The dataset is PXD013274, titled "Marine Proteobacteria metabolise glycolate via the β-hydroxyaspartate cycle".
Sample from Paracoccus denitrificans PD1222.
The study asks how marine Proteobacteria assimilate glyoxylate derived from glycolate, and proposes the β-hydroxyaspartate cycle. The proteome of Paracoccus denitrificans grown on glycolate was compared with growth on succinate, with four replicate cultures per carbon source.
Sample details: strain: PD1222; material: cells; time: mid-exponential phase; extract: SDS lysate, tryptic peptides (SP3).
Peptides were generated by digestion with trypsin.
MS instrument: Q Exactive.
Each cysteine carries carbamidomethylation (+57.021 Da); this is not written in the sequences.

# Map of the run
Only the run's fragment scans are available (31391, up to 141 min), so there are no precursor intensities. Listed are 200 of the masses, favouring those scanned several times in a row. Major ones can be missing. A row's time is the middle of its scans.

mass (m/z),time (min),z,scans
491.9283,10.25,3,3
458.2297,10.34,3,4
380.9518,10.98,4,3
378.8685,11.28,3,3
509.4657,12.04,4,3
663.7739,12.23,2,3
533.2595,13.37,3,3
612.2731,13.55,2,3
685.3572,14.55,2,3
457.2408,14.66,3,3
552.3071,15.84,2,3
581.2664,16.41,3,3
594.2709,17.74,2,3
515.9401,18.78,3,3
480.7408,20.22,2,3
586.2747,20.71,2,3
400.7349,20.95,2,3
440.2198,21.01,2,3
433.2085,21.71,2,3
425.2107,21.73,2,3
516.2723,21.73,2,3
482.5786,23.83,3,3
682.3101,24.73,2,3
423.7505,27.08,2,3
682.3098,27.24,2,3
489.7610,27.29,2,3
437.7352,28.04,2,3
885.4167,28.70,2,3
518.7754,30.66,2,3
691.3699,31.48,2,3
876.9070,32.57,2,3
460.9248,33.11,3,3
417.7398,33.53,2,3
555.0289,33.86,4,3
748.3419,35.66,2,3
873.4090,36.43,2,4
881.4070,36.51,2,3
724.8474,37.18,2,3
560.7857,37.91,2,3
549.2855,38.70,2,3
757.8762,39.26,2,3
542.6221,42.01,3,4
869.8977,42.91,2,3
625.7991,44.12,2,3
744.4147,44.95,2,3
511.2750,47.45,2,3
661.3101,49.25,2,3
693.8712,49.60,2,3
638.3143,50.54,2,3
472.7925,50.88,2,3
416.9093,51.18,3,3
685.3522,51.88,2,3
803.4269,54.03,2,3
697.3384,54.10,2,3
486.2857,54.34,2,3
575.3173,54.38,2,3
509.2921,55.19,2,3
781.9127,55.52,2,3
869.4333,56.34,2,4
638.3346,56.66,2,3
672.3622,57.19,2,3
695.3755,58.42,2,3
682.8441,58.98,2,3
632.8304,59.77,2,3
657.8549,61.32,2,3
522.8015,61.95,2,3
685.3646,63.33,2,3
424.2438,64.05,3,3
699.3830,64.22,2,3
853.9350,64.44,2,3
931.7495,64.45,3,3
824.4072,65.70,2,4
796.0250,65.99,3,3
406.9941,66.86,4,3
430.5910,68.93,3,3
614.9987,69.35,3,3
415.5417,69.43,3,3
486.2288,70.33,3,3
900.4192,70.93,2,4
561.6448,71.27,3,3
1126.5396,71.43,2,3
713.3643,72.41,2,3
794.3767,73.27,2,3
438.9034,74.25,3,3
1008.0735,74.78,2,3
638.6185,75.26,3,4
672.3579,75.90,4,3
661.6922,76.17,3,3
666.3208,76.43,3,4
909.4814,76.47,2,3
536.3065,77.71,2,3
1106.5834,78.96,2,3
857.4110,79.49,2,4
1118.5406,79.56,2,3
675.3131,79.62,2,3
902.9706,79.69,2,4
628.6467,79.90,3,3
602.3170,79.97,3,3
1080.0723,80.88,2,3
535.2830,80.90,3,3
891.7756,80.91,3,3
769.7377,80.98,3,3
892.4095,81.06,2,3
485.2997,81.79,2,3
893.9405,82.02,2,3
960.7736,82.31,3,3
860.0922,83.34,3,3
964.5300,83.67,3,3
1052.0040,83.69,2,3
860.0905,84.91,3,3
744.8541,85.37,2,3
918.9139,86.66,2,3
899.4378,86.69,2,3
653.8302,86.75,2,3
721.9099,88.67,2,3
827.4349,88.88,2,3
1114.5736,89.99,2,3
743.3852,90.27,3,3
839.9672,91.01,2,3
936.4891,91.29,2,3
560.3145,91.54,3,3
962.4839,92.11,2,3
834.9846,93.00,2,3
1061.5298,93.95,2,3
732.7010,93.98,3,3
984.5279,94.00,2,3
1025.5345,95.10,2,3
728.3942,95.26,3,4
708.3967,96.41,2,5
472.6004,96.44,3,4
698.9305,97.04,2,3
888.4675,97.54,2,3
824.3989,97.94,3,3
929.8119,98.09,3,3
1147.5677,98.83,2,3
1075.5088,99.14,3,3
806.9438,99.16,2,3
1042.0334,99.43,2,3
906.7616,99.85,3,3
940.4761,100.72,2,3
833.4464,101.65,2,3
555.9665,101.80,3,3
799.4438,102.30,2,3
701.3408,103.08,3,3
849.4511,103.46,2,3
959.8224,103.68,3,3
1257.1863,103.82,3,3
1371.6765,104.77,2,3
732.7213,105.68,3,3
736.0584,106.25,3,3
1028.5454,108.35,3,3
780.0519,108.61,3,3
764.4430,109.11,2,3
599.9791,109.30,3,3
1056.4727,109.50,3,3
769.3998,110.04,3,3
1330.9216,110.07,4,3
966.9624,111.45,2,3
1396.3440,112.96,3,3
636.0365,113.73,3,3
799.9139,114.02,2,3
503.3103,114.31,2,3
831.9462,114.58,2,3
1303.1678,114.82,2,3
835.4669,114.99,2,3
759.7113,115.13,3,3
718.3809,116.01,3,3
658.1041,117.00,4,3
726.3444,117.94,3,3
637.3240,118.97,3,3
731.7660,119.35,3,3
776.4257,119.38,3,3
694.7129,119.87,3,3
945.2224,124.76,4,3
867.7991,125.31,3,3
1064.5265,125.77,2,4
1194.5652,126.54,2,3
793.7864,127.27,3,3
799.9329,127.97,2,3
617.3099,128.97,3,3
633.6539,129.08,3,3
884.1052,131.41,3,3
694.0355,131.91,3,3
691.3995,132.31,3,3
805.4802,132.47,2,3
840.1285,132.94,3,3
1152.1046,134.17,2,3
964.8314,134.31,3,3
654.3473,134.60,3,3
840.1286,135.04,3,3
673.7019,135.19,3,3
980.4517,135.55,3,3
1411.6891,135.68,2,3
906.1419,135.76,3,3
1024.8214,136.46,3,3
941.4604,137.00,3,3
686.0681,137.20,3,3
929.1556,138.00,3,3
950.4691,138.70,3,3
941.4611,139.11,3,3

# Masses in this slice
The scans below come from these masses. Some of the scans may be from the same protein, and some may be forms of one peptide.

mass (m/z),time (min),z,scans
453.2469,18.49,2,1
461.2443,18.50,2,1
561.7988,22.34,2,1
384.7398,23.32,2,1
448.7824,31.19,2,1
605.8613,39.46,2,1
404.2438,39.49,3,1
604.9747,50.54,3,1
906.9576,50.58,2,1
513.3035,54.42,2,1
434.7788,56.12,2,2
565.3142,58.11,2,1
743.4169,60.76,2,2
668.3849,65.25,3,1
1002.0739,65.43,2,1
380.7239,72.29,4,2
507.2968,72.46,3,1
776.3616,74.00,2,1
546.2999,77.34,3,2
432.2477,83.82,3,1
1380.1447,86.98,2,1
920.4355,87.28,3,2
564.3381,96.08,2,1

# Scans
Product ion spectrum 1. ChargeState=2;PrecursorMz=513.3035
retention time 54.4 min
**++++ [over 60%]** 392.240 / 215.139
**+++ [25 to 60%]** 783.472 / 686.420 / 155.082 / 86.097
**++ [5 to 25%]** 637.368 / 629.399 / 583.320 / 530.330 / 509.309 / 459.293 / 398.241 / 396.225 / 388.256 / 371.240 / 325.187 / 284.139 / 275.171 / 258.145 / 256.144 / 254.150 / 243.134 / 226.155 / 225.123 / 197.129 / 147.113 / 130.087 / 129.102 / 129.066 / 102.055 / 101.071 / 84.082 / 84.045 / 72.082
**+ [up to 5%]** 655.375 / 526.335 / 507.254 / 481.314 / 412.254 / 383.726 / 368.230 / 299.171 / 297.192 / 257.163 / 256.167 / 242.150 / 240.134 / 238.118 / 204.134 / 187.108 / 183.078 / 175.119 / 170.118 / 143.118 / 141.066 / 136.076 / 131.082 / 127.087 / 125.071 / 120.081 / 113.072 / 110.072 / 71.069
Best hit: ELPGVAALQK (99%)
Protein: Phosphoglycerate kinase (pgk, A1B3B8)
Annotated peaks:
72.082,imm. V
84.045,imm. E-H2O
84.082,imm. K-NH3
86.097,imm. L/I
101.071,imm. Q
102.055,a1
127.087,int(PG-CO)
129.102,y1-H2O
130.087,y1-NH3
147.113,y1
155.082,int(PG)
215.139,a2
225.123,b2-H2O
242.150,int(LQ)
243.134,b2
254.150,int(PGV)
256.167,int(AAL)
257.163,y2-H2O
258.145,y2-NH3
275.171,y2
299.171,int(GVAA)
325.187,int(PGVA)
383.726,y8-NH3++
388.256,y3
392.240,y8++
396.225,int(PGVAA)
459.293,y4
509.309,int(PGVAAL)
530.330,y5
629.399,y6
686.420,y7
783.472,y8

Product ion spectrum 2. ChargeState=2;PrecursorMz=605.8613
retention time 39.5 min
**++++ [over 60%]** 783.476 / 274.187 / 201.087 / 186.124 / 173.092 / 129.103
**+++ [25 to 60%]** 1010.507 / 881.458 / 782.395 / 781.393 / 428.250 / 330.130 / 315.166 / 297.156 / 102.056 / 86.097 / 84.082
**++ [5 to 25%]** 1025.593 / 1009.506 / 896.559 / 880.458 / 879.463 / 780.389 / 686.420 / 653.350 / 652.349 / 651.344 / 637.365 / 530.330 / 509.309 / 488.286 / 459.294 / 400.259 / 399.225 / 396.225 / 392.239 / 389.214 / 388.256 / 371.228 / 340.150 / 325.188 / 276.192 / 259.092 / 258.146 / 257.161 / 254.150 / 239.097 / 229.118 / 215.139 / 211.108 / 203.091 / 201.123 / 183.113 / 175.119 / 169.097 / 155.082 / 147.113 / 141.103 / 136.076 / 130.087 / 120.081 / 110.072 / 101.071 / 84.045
Relative to scan 1, this peptide measures about 185.12 Da heavier. Shared peaks include scan 1's y1, y3, y4, y5, y7, y8 and y8++. Moved by the same mass: scan 1's b2 to 428.250 (b4 here).
Best hit: GKELPGVAALQK (99%)
Protein: Phosphoglycerate kinase (pgk, A1B3B8)
Annotated peaks:
84.045,imm. E-H2O
84.082,imm. K-NH3
86.097,imm. L/I
101.071,imm. Q
102.056,imm. E
129.103,y1-H2O
130.087,y1-NH3
147.113,y1
169.097,b2-NH3
186.124,b2
254.150,int(PGV)
257.161,y2-H2O
258.146,y2-NH3
297.156,b3-H2O
315.166,b3
325.188,int(PGVA)
371.228,y3-NH3
388.256,y3
392.239,y8++
396.225,int(PGVAA)
400.259,a4
428.250,b4
459.294,y4
509.309,int(PGVAAL)
530.330,y5
686.420,y7
783.476,y8
896.559,y9
1025.593,y10
Probable co-eluting peptide: AEEVEYVDVR [z=2] - y1 175.119, b2 201.087, y2 274.187, b3 330.130, y3 389.214, y4 488.286, y5 651.344, y6 780.389, y7 879.463

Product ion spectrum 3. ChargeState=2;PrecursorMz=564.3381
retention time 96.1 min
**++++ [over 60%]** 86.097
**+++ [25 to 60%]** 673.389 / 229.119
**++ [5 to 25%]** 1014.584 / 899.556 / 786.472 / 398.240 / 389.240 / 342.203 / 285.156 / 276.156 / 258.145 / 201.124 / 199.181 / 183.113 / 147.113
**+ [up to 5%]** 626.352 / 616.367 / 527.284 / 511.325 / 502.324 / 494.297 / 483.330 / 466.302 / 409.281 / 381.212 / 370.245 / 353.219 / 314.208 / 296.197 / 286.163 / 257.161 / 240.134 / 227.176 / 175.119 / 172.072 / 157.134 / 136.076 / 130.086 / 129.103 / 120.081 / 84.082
Best hit: LDLLGNLIEK (99%)
Protein: Phosphoglycerate kinase (pgk, A1B3B8)
Annotated peaks:
84.082,imm. K-NH3
86.097,imm. L/I
129.103,y1-H2O
130.086,y1-NH3
147.113,y1
172.072,int(GN)
199.181,int(LL-CO)
201.124,a2
227.176,int(LL)
229.119,b2
258.145,y2-H2O
276.156,y2
285.156,int(LGN)
314.208,a3
342.203,b3
389.240,y3
398.240,int(LLGN)
494.297,b5-H2O
502.324,y4
616.367,y5
626.352,b6
673.389,y6
786.472,y7
899.556,y8
1014.584,y9

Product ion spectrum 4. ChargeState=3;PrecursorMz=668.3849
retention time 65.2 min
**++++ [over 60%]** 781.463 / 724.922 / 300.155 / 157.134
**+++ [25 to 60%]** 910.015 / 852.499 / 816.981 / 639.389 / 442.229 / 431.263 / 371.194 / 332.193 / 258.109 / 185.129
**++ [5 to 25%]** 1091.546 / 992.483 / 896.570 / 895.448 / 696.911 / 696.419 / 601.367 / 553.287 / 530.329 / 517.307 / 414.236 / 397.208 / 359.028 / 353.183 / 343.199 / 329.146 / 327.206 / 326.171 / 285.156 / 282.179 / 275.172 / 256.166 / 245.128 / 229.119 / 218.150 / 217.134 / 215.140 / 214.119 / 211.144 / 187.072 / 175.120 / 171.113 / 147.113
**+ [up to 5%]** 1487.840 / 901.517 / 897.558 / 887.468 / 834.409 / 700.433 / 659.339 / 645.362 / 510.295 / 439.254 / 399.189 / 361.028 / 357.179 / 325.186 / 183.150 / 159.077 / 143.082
Best hit: ALDAALGNPQRPVVAVVGGAK (99%)
Protein: Phosphoglycerate kinase (pgk, A1B3B8)
Annotated peaks:
143.082,int(AA)
147.113,y1
157.134,a2
159.077,int(DA-CO)
171.113,int(LG)
185.129,b2
187.072,int(DA)
214.119,int(VGG)
218.150,y2
229.119,int(LD)
256.166,int(AAL)
258.109,int(DAA)
275.172,y3
285.156,int(LGN)
300.155,b3
327.206,int(AVVG)
332.193,y4
343.199,a4
353.183,b4-H2O
371.194,b4
414.236,y5-NH3
431.263,y5
442.229,b5
530.329,y6
601.367,y7
639.389,y13++
700.433,y8
724.922,y15++
781.463,y16++
816.981,y17++
852.499,y18++
910.015,y19++

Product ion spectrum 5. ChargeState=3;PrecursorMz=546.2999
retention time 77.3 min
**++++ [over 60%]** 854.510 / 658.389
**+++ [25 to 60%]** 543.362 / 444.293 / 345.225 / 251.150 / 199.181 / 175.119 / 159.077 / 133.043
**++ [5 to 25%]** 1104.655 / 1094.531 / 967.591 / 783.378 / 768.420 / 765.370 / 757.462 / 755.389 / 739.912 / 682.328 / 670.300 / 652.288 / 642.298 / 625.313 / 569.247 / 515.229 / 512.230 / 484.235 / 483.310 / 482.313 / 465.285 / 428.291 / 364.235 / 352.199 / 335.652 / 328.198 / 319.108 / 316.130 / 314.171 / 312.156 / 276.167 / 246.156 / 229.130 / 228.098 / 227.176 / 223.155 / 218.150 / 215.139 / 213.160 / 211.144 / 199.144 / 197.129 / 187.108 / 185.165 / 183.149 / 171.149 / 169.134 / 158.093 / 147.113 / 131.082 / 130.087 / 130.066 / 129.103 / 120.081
Best hit: TGCTIHLPVDVVVAR (99%)
Protein: Phosphoglycerate kinase (pgk, A1B3B8)
Annotated peaks:
131.082,a2
133.043,imm. C(cam)
158.093,y1-NH3
159.077,b2
169.134,int(PV-CO)
171.149,int(VV-CO)
175.119,y1
183.149,int(LP-CO)
197.129,int(PV)
199.144,int(VV)
211.144,int(LP)
215.139,int(TI)
223.155,int(IH-CO)
229.130,y2-NH3
246.156,y2
251.150,int(IH)
312.156,int(PVD)
314.171,int(VDV)
319.108,b3
328.198,y3-NH3
335.652,b6++
345.225,y3
352.199,int(TIH)
364.235,int(IHL)
444.293,y4
465.285,int(TIHL)
512.230,int(CTIH)
515.229,b5-H2O
543.362,y5
652.288,b6-H2O
658.389,y6
670.300,b6
739.912,y13++
755.389,a7
757.462,y7
765.370,b7-H2O
768.420,y14++
783.378,b7
854.510,y8
967.591,y9
1094.531,b10
1104.655,y10

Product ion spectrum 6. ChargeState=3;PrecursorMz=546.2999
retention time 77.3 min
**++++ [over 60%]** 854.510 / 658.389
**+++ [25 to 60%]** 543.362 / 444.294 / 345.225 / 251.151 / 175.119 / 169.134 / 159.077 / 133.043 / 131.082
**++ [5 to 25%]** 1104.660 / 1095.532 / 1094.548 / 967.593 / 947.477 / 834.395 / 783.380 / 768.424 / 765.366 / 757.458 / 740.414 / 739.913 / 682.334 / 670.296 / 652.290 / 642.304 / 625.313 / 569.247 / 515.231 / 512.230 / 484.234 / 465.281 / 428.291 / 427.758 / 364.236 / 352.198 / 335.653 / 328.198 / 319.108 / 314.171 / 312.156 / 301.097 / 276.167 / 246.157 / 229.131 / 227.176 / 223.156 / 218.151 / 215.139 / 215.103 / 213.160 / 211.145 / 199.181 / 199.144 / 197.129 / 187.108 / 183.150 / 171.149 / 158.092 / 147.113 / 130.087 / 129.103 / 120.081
Same precursor as scan 5 and at about the same time. Recurring here: scan 5's y5, y6, y7, y8, y9, y10, y13++ and y14++.
Best hit: TGCTIHLPVDVVVAR (99%)
Protein: Phosphoglycerate kinase (pgk, A1B3B8)
Annotated peaks:
131.082,a2
133.043,imm. C(cam)
158.092,y1-NH3
159.077,b2
169.134,int(PV-CO)
171.149,int(VV-CO)
175.119,y1
183.150,int(LP-CO)
187.108,int(VD-CO)
197.129,int(PV)
199.144,int(VV)
211.145,int(LP)
215.103,int(VD)
215.139,int(TI)
223.156,int(IH-CO)
229.131,y2-NH3
246.157,y2
251.151,int(IH)
301.097,b3-H2O
312.156,int(PVD)
314.171,int(VDV)
319.108,b3
328.198,y3-NH3
335.653,b6++
345.225,y3
352.198,int(TIH)
364.236,int(IHL)
427.758,y8++
444.294,y4
465.281,int(TIHL)
512.230,int(CTIH)
515.231,b5-H2O
543.362,y5
642.304,a6
652.290,b6-H2O
658.389,y6
670.296,b6
739.913,y13++
740.414,y13++ isotope
757.458,y7
765.366,b7-H2O
768.424,y14++
783.380,b7
854.510,y8
967.593,y9
1104.660,y10

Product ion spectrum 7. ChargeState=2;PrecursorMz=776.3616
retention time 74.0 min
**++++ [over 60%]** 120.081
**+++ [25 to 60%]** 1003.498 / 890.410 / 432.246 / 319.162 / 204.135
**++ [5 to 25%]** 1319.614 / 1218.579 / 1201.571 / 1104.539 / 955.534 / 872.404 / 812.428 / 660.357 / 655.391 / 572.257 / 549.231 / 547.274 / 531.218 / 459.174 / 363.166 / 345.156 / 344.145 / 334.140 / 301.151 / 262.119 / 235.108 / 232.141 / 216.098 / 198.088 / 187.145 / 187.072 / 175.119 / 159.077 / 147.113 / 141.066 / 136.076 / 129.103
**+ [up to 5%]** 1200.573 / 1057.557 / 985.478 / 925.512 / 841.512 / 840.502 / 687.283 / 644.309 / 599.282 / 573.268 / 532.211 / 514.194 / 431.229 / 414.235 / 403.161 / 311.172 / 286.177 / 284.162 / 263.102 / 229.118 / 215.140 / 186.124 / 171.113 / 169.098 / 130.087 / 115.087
Best hit: ADFNTIDDLDLDGK (99%)
Protein: Phosphoglycerate kinase (pgk, A1B3B8)
Annotated peaks:
120.081,imm. F
129.103,y1-H2O
130.087,y1-NH3
147.113,y1
159.077,a2
186.124,y2-H2O
187.072,b2
187.145,int(TI-CO)
198.088,int(NT-H2O)
204.135,y2
215.140,int(TI)
216.098,int(NT)
229.118,int(ID)
235.108,int(DF-CO)
262.119,int(FN)
263.102,int(DF)
301.151,y3-H2O
319.162,y3
334.140,b3
344.145,int(IDD)
345.156,int(FNT-H2O)
363.166,int(FNT)
414.235,y4-H2O
432.246,y4
459.174,int(DDLD)
531.218,b5-H2O
547.274,y5
549.231,b5
644.309,b6-H2O
660.357,y6
872.404,y8-H2O
890.410,y8
985.478,y9-H2O
1003.498,y9
1104.539,y10
1200.573,y11-H2O
1201.571,y11-NH3
1218.579,y11
Probable co-eluting peptide: ERAEAIAALMVAEQGKPLAQAR [z=3] - y1 175.119, y6 655.391, b8 812.428, y8 840.502, b9 925.512

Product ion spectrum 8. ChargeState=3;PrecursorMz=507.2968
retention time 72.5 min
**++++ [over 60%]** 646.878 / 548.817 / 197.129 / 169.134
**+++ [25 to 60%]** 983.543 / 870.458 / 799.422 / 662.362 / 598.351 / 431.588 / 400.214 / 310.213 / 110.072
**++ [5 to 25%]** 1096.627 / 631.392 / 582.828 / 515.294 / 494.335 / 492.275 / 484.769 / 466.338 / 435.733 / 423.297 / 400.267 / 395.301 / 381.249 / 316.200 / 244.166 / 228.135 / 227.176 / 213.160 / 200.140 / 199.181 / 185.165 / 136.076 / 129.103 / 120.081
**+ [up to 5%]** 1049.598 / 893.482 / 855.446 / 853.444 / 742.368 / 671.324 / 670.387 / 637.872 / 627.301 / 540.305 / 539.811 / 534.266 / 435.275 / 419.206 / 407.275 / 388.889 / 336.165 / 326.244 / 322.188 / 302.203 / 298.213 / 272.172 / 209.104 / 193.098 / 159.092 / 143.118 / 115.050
Best hit: GGIPVLLAHFDRPK (99%)
Protein: Phosphoglycerate kinase (pgk, A1B3B8)
Annotated peaks:
110.072,imm. H
115.050,b2
120.081,imm. F
129.103,y1-H2O
169.134,int(PV-CO)
185.165,int(VL-CO)
197.129,int(PV)
199.181,int(LL-CO)
200.140,a3
209.104,int(AH)
213.160,int(VL)
227.176,int(LL)
228.135,b3
244.166,y2
298.213,int(LLA)
310.213,int(IPV)
322.188,int(LAH)
326.244,int(VLL)
400.214,y6++
400.267,y3
419.206,int(FDR)
423.297,int(IPVL)
431.588,y11+++
435.275,int(LLAH)
435.733,y7++
492.275,y8++
494.335,int(PVLLA)
515.294,y4
539.811,y9-H2O++
540.305,y9-NH3++
548.817,y9++
598.351,y10++
631.392,int(PVLLAH)
637.872,y11-H2O++
646.878,y11++
662.362,y5
799.422,y6
870.458,y7
983.543,y8
1096.627,y9

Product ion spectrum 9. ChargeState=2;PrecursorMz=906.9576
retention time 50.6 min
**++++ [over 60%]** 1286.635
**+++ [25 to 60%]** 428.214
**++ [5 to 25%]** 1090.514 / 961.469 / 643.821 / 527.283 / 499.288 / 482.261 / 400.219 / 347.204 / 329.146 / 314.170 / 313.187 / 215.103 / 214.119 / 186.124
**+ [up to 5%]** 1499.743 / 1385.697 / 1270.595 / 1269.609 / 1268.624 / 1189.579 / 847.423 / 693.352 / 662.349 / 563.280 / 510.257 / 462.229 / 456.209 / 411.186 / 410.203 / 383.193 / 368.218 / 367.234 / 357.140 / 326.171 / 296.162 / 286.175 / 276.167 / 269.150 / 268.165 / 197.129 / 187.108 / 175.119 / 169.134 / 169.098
Best hit: VDVNVPVENGQVTDATR (99%)
Protein: Phosphoglycerate kinase (pgk, A1B3B8)
Annotated peaks:
169.134,int(VP-CO)
175.119,y1
186.124,int(VN-CO)
187.108,a2
197.129,int(VP)
214.119,int(VN)
215.103,b2
276.167,y2
286.175,a3
296.162,b3-H2O
313.187,int(VNV)
314.170,b3
326.171,int(PVE)
329.146,int(DVN)
347.204,y3
400.219,a4
410.203,b4-H2O
411.186,b4-NH3
428.214,b4
462.229,y4
499.288,a5
510.257,b5-NH3
527.283,b5
563.280,y5
643.821,y12++
662.349,y6
693.352,y13++
847.423,y8
961.469,y9
1090.514,y10
1189.579,y11
1268.624,y12-H2O
1269.609,y12-NH3
1286.635,y12
1385.697,y13
1499.743,y14

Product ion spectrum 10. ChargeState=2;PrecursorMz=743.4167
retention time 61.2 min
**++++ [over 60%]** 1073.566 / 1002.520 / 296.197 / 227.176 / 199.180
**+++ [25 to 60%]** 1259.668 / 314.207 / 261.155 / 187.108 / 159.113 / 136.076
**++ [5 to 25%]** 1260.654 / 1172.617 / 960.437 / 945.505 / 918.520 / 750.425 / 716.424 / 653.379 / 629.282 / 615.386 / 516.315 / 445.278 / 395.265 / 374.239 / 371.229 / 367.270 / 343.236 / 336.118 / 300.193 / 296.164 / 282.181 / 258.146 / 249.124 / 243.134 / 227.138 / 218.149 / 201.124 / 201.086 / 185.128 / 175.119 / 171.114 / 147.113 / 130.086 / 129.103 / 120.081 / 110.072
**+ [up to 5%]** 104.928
Best hit: LISVAGGGDTVAALNK (99%)
Protein: Phosphoglycerate kinase (pgk, A1B3B8)
Annotated peaks:
129.103,y1-H2O
130.086,y1-NH3
147.113,y1
159.113,int(SV-CO)
171.114,int(VA)
185.128,int(AL)
187.108,int(SV)
199.180,a2
201.124,int(IS)
227.176,b2
258.146,int(SVA)
261.155,y2
282.181,int(ISV-H2O)
296.197,b3-H2O
300.193,int(ISV)
314.207,b3
371.229,int(ISVA)
374.239,y3
395.265,b4-H2O
445.278,y4
516.315,y5
615.386,y6
716.424,y7
945.505,y10
1002.520,y11
1073.566,y12
1172.617,y13
1259.668,y14

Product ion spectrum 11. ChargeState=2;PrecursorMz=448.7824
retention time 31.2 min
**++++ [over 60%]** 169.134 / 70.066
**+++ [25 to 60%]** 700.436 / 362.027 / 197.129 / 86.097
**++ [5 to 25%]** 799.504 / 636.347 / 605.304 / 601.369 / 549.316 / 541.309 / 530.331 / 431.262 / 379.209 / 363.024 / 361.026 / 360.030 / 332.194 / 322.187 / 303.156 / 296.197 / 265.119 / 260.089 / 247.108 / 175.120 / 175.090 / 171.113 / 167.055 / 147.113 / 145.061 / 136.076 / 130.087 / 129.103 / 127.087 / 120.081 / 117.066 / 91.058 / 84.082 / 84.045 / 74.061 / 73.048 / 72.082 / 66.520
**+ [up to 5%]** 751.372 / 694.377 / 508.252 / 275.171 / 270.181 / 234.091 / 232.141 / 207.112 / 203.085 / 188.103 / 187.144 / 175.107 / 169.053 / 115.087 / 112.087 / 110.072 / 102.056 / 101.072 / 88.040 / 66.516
Compared with scan 4, the neutral mass is about 1106.58 Da lighter. Recurring here: that scan's y1, y3, y4, y5, y6, y7 and y8.
Best hit: PVVAVVGGAK (99%)
Protein: Phosphoglycerate kinase (pgk, A1B3B8)
Annotated peaks:
70.066,imm. P
72.082,imm. V
84.082,imm. K-NH3
129.103,y1-H2O
130.087,y1-NH3
147.113,y1
169.134,a2
171.113,int(VA)
197.129,b2
270.181,int(VVA)
275.171,y3
296.197,b3
332.194,y4
431.262,y5
530.331,y6
601.369,y7
700.436,y8
799.504,y9

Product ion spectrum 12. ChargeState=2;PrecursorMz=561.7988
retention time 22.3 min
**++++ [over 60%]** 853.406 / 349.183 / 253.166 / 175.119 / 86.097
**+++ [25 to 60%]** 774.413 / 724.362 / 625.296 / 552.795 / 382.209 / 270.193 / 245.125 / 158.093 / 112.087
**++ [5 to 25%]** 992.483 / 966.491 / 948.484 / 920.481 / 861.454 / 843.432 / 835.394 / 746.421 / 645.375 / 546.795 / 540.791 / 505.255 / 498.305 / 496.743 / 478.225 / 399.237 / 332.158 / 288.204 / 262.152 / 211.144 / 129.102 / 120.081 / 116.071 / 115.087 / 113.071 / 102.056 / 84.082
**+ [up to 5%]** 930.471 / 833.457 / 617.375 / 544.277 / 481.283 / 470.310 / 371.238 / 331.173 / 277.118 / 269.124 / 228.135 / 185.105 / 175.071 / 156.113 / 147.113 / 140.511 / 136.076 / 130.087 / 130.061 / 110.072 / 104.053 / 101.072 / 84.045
Best hit: IREVFESSR (99%)
Protein: Phosphoglycerate kinase (pgk, A1B3B8)
Annotated peaks:
84.045,imm. E-H2O
86.097,imm. L/I
102.056,imm. E
112.087,imm. R-NH3
120.081,imm. F
158.093,y1-NH3
175.071,int(SS)
175.119,y1
245.125,y2-NH3
253.166,b2-NH3
262.152,y2
270.193,b2
277.118,int(FE)
331.173,y3-H2O
332.158,y3-NH3
349.183,y3
371.238,a3
382.209,b3-NH3
399.237,b3
470.310,a4
478.225,y4
481.283,b4-NH3
496.743,y8-NH3++
498.305,b4
505.255,y8++
552.795,parent-H2O++
617.375,a5
625.296,y5
645.375,b5
724.362,y6
746.421,a6
774.413,b6
833.457,a7
835.394,y7-H2O
843.432,b7-H2O
853.406,y7
861.454,b7
920.481,a8
930.471,b8-H2O
948.484,b8
992.483,y8-NH3

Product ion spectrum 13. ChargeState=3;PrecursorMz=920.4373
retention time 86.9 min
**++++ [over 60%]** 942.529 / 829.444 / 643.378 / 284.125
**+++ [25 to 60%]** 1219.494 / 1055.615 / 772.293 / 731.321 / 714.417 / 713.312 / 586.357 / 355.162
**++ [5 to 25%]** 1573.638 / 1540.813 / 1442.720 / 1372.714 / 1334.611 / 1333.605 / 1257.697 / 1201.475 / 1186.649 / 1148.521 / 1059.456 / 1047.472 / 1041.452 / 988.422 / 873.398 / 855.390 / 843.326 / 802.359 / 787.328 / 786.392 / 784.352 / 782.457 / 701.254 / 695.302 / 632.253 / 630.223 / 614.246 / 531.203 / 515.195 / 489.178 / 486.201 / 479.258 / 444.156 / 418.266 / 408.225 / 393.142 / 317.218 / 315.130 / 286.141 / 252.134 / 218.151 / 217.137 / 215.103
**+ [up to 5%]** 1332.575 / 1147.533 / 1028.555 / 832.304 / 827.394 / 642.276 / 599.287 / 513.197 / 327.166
Best hit: AGADSETVAADACPADAMILDAGPATVAK (99%)
Protein: Phosphoglycerate kinase (pgk, A1B3B8)
Annotated peaks:
218.151,y2
284.125,int(PAD)
315.130,b4
317.218,y3
327.166,int(GPAT)
355.162,int(PADA)
418.266,y4
444.156,int(DACP)
486.201,int(PADAM)
513.197,b6-H2O
531.203,b6
586.357,y6
599.287,int(PADAMI)
614.246,b7-H2O
632.253,b7
643.378,y7
713.312,b8-H2O
714.417,y8
731.321,b8
784.352,b9-H2O
802.359,b9
829.444,y9
855.390,b10-H2O
873.398,b10
942.529,y10
988.422,b11
1041.452,b12-H2O
1055.615,y11
1059.456,b12
1186.649,y12
1201.475,b13-H2O
1219.494,b13
1257.697,y13
1372.714,y14
1540.813,y16
1573.638,b17

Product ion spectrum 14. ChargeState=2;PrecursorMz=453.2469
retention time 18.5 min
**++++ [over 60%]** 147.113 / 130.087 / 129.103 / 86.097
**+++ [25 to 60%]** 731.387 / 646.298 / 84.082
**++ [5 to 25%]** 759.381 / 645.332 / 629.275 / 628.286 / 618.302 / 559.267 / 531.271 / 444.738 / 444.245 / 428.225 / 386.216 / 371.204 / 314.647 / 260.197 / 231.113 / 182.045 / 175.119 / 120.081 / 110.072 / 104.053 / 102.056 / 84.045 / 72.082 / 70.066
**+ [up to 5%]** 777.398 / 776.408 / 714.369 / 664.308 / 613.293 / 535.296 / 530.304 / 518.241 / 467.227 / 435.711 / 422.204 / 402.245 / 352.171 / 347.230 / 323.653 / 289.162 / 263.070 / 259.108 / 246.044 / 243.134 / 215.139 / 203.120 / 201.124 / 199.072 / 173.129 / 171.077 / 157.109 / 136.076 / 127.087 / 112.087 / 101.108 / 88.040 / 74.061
Best hit: RVDGMSLK (99%)
Protein: Phosphoglycerate kinase (pgk, A1B3B8)
Annotated peaks:
72.082,imm. V
84.082,imm. K-NH3
86.097,imm. L/I
88.040,imm. D
101.108,imm. K
104.053,imm. M
112.087,imm. R-NH3
129.103,y1-H2O
130.087,y1-NH3
147.113,y1
173.129,int(SL-CO)
201.124,int(SL)
260.197,y2
314.647,b6-H2O++
323.653,b6++
347.230,y3
371.204,b3
428.225,b4
444.245,parent-H2O++
444.738,parent-NH3++
531.271,a5
535.296,y5
559.267,b5
618.302,a6
628.286,b6-H2O
629.275,b6-NH3
646.298,b6
731.387,a7
759.381,b7

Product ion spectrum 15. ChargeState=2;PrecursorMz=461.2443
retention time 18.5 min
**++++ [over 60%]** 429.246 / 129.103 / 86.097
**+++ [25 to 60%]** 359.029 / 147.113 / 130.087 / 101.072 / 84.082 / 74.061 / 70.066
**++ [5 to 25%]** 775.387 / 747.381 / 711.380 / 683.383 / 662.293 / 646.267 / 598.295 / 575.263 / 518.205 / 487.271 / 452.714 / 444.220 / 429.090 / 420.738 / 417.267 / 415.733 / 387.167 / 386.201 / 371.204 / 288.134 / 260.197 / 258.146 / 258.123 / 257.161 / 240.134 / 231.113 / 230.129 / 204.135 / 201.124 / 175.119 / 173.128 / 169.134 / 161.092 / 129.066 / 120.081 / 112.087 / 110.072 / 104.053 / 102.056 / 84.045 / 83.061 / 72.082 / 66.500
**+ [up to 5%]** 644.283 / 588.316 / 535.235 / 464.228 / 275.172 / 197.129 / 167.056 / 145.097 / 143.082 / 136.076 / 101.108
Relative to scan 14, the neutral mass is about 15.99 Da heavier. The peaks in common include that scan's b3, y1 and y2. Moved by the same mass: that scan's b5 to 575.263, b6 to 662.293.
Best hit: RVDGM(ox)SLK (99%)
Protein: Phosphoglycerate kinase (pgk, A1B3B8)
Annotated peaks:
72.082,imm. V
84.082,imm. K-NH3
86.097,imm. L/I
101.108,imm. K
104.053,imm. M
112.087,imm. R-NH3
129.103,y1-H2O
130.087,y1-NH3
147.113,y1
260.197,y2
288.134,b5++
371.204,b3
429.246,parent-CH4SO++
575.263,b5
598.295,b6-CH4SO
644.283,b6-H2O
662.293,b6
711.380,b7-CH4SO

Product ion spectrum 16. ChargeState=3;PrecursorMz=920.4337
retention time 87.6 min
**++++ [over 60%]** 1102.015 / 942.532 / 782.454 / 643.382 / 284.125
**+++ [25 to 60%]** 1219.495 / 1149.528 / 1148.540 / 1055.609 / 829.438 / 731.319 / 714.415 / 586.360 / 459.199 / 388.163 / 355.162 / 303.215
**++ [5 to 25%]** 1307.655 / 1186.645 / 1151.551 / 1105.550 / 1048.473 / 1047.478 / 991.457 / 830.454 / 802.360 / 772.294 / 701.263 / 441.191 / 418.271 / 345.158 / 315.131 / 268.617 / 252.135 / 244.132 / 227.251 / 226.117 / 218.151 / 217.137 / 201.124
Same precursor as scan 13. Shared peaks include that scan's y4, y6, y7, y8, y9, y10, y11 and y12.
Best hit: AGADSETVAADACPADAMILDAGPATVAK (90%)
Protein: Phosphoglycerate kinase (pgk, A1B3B8)
Annotated peaks:
201.124,y2-NH3
218.151,y2
226.117,int(AGP)
284.125,int(PAD)
315.131,b4
355.162,int(PADA)
418.271,y4
586.360,y6
643.382,y7
714.415,y8
731.319,b8
802.360,b9
829.438,y9
942.532,y10
1055.609,y11
1186.645,y12
1219.495,b13

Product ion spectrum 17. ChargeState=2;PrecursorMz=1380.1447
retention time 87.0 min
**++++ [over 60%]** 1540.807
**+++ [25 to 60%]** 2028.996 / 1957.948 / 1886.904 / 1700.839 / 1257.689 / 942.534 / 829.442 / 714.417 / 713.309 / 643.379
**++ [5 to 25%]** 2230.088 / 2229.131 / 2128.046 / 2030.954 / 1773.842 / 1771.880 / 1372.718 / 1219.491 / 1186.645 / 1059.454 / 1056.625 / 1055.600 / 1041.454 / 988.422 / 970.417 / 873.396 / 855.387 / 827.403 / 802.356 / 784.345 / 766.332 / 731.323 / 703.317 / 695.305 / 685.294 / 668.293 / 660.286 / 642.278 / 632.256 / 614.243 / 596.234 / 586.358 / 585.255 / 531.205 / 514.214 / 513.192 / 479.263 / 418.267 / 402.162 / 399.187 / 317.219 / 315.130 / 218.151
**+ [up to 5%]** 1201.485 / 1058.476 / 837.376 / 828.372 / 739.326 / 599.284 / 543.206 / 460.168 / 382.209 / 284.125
The same neutral mass as scan 16, in a different charge state. Recurring here: that scan's y2, y4, y6, y7, y8, y9, y10 and y12.
Best hit: AGADSETVAADACPADAMILDAGPATVAK (99%)
Protein: Phosphoglycerate kinase (pgk, A1B3B8)
Annotated peaks:
218.151,y2
284.125,int(PAD)
315.130,b4
317.219,y3
402.162,b5
418.267,y4
513.192,b6-H2O
531.205,b6
586.358,y6
599.284,int(PADAMI)
614.243,b7-H2O
632.256,b7
643.379,y7
713.309,b8-H2O
714.417,y8
731.323,b8
784.345,b9-H2O
802.356,b9
829.442,y9
855.387,b10-H2O
873.396,b10
942.534,y10
970.417,b11-H2O
988.422,b11
1041.454,b12-H2O
1059.454,b12
1186.645,y12
1201.485,b13-H2O
1219.491,b13
1257.689,y13
1372.718,y14
1540.807,y16
1700.839,y17
1771.880,y18
1886.904,y19
1957.948,y20
2128.046,y22

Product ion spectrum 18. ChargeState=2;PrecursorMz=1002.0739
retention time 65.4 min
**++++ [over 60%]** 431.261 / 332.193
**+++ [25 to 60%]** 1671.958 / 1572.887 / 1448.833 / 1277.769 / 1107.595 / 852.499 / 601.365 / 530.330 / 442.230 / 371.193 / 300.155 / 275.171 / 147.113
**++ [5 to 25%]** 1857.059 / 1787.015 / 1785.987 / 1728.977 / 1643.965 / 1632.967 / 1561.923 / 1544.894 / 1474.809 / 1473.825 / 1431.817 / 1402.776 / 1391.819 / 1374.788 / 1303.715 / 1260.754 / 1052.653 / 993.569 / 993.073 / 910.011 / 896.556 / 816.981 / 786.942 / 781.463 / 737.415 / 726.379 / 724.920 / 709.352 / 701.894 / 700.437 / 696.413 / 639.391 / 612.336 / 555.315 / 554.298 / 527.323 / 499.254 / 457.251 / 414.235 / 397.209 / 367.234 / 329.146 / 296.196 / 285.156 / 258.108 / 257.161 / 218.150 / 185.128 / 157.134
The same neutral mass as scan 4, at another charge and at about the same time. Shared peaks include that scan's y7, y8, y13++, y15++, y16++, y17++, y18++ and y19++.
Best hit: ALDAALGNPQRPVVAVVGGAK (99%)
Protein: Phosphoglycerate kinase (pgk, A1B3B8)
Annotated peaks:
147.113,y1
157.134,a2
185.128,b2
218.150,y2
257.161,y3-H2O
258.108,int(DAA)
275.171,y3
285.156,int(LGN)
296.196,int(PVV)
300.155,b3
332.193,y4
367.234,int(PVVA)
371.193,b4
414.235,y5-NH3
431.261,y5
442.230,b5
527.323,a6
530.330,y6
554.298,b11++
555.315,b6
601.365,y7
612.336,b7
639.391,y13++
696.413,y14++
700.437,y8
701.894,b14++
709.352,b8-NH3
724.920,y15++
726.379,b8
737.415,b15++
781.463,y16++
786.942,b16++
816.981,y17++
852.499,y18++
896.556,y10
910.011,y19++
993.073,parent-H2O++
993.569,parent-NH3++
1052.653,y11
1107.595,b11
1260.754,y13-NH3
1277.769,y13
1303.715,b13
1374.788,y14-NH3
1391.819,y14
1402.776,b14
1431.817,y15-NH3
1448.833,y15
1473.825,b15
1544.894,y16-NH3
1561.923,y16
1572.887,b16
1632.967,y17
1643.965,a17
1671.958,b17
1728.977,b18
1785.987,b19

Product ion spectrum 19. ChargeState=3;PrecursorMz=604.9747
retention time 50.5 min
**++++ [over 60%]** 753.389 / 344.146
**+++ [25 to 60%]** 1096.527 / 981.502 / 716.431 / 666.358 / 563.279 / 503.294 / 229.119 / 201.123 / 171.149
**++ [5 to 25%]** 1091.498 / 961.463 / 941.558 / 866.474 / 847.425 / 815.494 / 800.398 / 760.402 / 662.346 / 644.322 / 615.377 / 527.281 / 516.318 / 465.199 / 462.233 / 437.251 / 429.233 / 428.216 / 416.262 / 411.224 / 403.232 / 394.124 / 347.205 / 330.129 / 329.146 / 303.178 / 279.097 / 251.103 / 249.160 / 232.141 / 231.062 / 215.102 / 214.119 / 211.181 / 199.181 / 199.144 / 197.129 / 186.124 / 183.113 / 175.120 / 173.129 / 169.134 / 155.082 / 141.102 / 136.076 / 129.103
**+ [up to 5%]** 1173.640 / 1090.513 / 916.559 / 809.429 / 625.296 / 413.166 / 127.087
Same neutral mass as scan 9, in a different charge state and at about the same time. Recurring here: scan 9's y1, y3, y4, y5, y6, y8, y9 and y10.
Best hit: VDVNVPVENGQVTDATR (99%)
Protein: Phosphoglycerate kinase (pgk, A1B3B8)
Annotated peaks:
175.120,y1
215.102,b2
347.205,y3
428.216,b4
462.233,y4
527.281,b5
563.279,y5
662.346,y6
847.425,y8
961.463,y9
1090.513,y10

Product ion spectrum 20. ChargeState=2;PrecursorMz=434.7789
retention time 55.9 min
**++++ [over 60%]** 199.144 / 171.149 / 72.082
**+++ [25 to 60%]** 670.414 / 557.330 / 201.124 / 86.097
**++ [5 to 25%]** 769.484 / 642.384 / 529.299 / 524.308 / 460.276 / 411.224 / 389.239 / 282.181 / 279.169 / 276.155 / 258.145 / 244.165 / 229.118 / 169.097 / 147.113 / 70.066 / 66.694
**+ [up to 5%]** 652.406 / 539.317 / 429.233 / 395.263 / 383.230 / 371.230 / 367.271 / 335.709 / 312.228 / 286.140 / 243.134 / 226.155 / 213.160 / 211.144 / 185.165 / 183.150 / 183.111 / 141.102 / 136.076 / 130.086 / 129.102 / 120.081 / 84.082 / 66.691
Best hit: VVLPALEK (99%)
Protein: Phosphoglycerate kinase (pgk, A1B3B8)
Annotated peaks:
70.066,imm. P
72.082,imm. V
84.082,imm. K-NH3
86.097,imm. L/I
129.102,y1-H2O
130.086,y1-NH3
141.102,int(PA-CO)
147.113,y1
169.097,int(PA)
171.149,a2
183.150,int(LP-CO)
185.165,int(VL-CO)
199.144,b2
211.144,int(LP)
213.160,int(VL)
243.134,int(LE)
258.145,y2-H2O
276.155,y2
279.169,y5++
282.181,int(LPA)
312.228,b3
335.709,y6++
371.230,y3-H2O
389.239,y3
395.263,int(LPAL)
411.224,int(PALE)
460.276,y4
539.317,y5-H2O
557.330,y5
652.406,y6-H2O
670.414,y6
769.484,y7

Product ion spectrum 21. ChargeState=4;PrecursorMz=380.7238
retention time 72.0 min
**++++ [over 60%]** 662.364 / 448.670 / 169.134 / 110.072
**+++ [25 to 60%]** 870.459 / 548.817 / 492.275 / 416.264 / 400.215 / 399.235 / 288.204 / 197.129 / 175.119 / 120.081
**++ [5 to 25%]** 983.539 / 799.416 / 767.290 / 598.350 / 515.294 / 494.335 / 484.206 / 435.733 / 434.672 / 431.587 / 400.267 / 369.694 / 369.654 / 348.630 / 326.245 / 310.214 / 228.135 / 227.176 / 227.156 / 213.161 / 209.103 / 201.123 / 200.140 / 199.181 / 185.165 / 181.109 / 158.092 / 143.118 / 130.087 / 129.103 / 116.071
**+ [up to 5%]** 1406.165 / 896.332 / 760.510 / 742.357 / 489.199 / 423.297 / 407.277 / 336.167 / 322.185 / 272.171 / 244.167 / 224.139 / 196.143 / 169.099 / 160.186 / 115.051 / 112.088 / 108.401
Same neutral mass as scan 8, at another charge and at about the same time. Shared peaks include that scan's y6++, y7, y7++, y8, y8++, y9++, y10++ and y11+++.
Best hit: GGIPVLLAHFDRPK (99%)
Protein: Phosphoglycerate kinase (pgk, A1B3B8)
Annotated peaks:
110.072,imm. H
112.088,imm. R-NH3
115.051,b2
120.081,imm. F
129.103,y1-H2O
130.087,y1-NH3
169.134,int(PV-CO)
181.109,int(AH-CO)
185.165,int(VL-CO)
197.129,int(PV)
199.181,int(LL-CO)
200.140,a3
209.103,int(AH)
213.161,int(VL)
227.176,int(LL)
228.135,b3
244.167,y2
310.214,int(IPV)
322.185,int(LAH)
326.245,int(VLL)
399.235,y10+++
400.215,y6++
400.267,y3
423.297,int(IPVL)
431.587,y11+++
435.733,y7++
492.275,y8++
494.335,int(PVLLA)
515.294,y4
548.817,y9++
598.350,y10++
662.364,y5
799.416,y6
870.459,y7
983.539,y8

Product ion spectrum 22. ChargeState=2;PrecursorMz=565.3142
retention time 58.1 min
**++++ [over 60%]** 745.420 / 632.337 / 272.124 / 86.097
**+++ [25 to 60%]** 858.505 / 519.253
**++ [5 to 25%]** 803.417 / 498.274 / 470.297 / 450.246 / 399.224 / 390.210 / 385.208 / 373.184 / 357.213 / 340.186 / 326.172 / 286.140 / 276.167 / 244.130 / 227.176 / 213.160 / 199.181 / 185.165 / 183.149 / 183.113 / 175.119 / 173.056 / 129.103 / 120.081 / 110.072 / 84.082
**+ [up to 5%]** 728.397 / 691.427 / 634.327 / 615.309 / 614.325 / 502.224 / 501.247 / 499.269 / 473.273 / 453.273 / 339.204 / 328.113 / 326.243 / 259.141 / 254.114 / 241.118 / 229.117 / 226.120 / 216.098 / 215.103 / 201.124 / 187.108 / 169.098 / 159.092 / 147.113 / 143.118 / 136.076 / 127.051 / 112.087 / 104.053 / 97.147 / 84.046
Best hit: GDVLLLENTR (99%)
Protein: Phosphoglycerate kinase (pgk, A1B3B8)
Annotated peaks:
84.046,imm. E-H2O
86.097,imm. L/I
112.087,imm. R-NH3
173.056,b2
175.119,y1
185.165,int(VL-CO)
187.108,int(DV-CO)
199.181,int(LL-CO)
213.160,int(VL)
215.103,int(DV)
216.098,int(NT)
227.176,int(LL)
244.130,a3
254.114,b3-H2O
259.141,y2-NH3
272.124,b3
276.167,y2
326.243,int(VLL)
357.213,a4
373.184,y3-NH3
385.208,b4
390.210,y3
501.247,y4-H2O
502.224,y4-NH3
519.253,y4
614.325,y5-H2O
615.309,y5-NH3
632.337,y5
728.397,y6-NH3
745.420,y6
858.505,y7

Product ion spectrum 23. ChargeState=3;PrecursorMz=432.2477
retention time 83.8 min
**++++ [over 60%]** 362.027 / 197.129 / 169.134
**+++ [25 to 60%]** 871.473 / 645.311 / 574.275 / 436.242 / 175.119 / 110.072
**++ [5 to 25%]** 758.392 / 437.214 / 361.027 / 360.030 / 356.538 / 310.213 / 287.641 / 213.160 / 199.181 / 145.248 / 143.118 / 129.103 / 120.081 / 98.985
Relative to scan 21, the neutral mass is about 225.14 Da lighter. Moved by the same mass, divided by the ion's charge: that scan's y3 to 175.119 (y1 here), y5 to 437.214 (y3 here), y6 to 574.275 (y4 here), y6++ to 287.641 (y4++ here), y7 to 645.311 (y5 here).
Best hit: GGIPVLLAHFDR (99%)
Protein: Phosphoglycerate kinase (pgk, A1B3B8)
Annotated peaks:
110.072,imm. H
120.081,imm. F
169.134,int(PV-CO)
175.119,y1
197.129,int(PV)
213.160,int(VL)
287.641,y4++
310.213,int(IPV)
356.538,y9+++
436.242,y7++
437.214,y3
574.275,y4
645.311,y5
758.392,y6
871.473,y7

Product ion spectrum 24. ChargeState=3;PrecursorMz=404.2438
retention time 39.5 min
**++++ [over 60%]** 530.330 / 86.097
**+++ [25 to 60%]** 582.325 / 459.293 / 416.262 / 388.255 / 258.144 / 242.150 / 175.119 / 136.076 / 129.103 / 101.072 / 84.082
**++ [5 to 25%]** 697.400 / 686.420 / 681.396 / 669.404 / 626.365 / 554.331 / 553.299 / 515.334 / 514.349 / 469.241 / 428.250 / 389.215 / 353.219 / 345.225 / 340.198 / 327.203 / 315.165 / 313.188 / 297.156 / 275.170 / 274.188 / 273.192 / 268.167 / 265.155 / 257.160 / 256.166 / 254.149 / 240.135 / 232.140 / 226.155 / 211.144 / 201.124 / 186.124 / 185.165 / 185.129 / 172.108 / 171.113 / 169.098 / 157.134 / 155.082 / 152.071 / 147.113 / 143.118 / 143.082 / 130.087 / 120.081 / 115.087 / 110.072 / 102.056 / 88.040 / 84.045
The same neutral mass as scan 2, in a different charge state and at about the same time. Shared peaks include that scan's b2, b3, b4, y1, y3, y4, y5 and y7.
Best hit: GKELPGVAALQK (99%)
Protein: Phosphoglycerate kinase (pgk, A1B3B8)
Annotated peaks:
84.045,imm. E-H2O
84.082,imm. K-NH3
86.097,imm. L/I
101.072,imm. Q
102.056,imm. E
115.087,int(AA-CO)
129.103,y1-H2O
130.087,y1-NH3
143.082,int(AA)
143.118,int(VA-CO)
147.113,y1
155.082,int(PG)
157.134,int(AL-CO)
169.098,b2-NH3
171.113,int(VA)
185.129,int(AL)
186.124,b2
211.144,int(LP)
242.150,int(LQ)
254.149,b5-H2O++
256.166,int(AAL)
257.160,y2-H2O
258.144,y2-NH3
268.167,int(LPG)
275.170,y2
297.156,b3-H2O
313.188,int(ALQ)
315.165,b3
388.255,y3
428.250,b4
459.293,y4
530.330,y5
554.331,a6
582.325,b6
681.396,b7
686.420,y7

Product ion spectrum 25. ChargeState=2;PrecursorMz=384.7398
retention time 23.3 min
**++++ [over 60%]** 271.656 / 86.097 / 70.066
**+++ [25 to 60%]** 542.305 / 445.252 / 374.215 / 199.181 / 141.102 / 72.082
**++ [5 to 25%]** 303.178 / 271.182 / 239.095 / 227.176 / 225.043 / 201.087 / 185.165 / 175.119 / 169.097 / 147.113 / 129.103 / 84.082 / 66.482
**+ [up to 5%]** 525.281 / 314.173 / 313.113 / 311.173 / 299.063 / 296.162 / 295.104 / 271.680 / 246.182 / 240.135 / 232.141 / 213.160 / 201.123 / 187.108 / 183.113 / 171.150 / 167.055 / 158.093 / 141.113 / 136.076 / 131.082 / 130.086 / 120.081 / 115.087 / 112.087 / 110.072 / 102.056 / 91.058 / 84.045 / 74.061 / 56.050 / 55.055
Best hit: LLPAAAGR (99%)
Protein: Phosphoglycerate kinase (pgk, A1B3B8)
Annotated peaks:
70.066,imm. P
86.097,imm. L/I
112.087,imm. R-NH3
141.102,int(PA-CO)
158.093,y1-NH3
169.097,int(PA)
175.119,y1
199.181,a2
227.176,b2
232.141,y2
240.135,int(PAA)
271.656,y6++
303.178,y3
311.173,int(PAAA)
374.215,y4
445.252,y5
525.281,y6-NH3
542.305,y6

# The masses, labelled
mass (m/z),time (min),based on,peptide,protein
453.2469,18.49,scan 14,RVDGMSLK,pgk
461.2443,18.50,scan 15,RVDGM(ox)SLK,pgk
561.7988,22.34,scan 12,IREVFESSR,pgk
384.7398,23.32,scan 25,LLPAAAGR,pgk
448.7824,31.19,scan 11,PVVAVVGGAK,pgk
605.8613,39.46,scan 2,GKELPGVAALQK,pgk
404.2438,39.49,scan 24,GKELPGVAALQK,pgk
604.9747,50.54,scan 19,VDVNVPVENGQVTDATR,pgk
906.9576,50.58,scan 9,VDVNVPVENGQVTDATR,pgk
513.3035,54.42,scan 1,ELPGVAALQK,pgk
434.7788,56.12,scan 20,VVLPALEK,pgk
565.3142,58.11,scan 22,GDVLLLENTR,pgk
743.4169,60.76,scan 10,LISVAGGGDTVAALNK,pgk
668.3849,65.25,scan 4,ALDAALGNPQRPVVAVVGGAK,pgk
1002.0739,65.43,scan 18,ALDAALGNPQRPVVAVVGGAK,pgk
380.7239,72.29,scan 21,GGIPVLLAHFDRPK,pgk
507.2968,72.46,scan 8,GGIPVLLAHFDRPK,pgk
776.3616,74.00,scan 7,ADFNTIDDLDLDGK,pgk
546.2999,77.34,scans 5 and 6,TGCTIHLPVDVVVAR,pgk
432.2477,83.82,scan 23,GGIPVLLAHFDR,pgk
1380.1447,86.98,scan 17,AGADSETVAADACPADAMILDAGPATVAK,pgk
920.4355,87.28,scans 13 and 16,AGADSETVAADACPADAMILDAGPATVAK,pgk
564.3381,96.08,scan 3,LDLLGNLIEK,pgk

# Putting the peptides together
- Scans 1, 2, 3, 4, 5, 6, 7, 8, 9, 10, 11, 12, 13, 14, 15, 16, 17, 18, 19, 20, 21, 22, 23, 24 and 25: 17 peptides of Phosphoglycerate kinase (pgk, A1B3B8). These scans cover residues 2-15, 21-37, 52-65, 68-83, 110-119, 163-170, 178-198, 203-212, 257-271, 275-312, 348-363 and 386-397 of its 398 residues.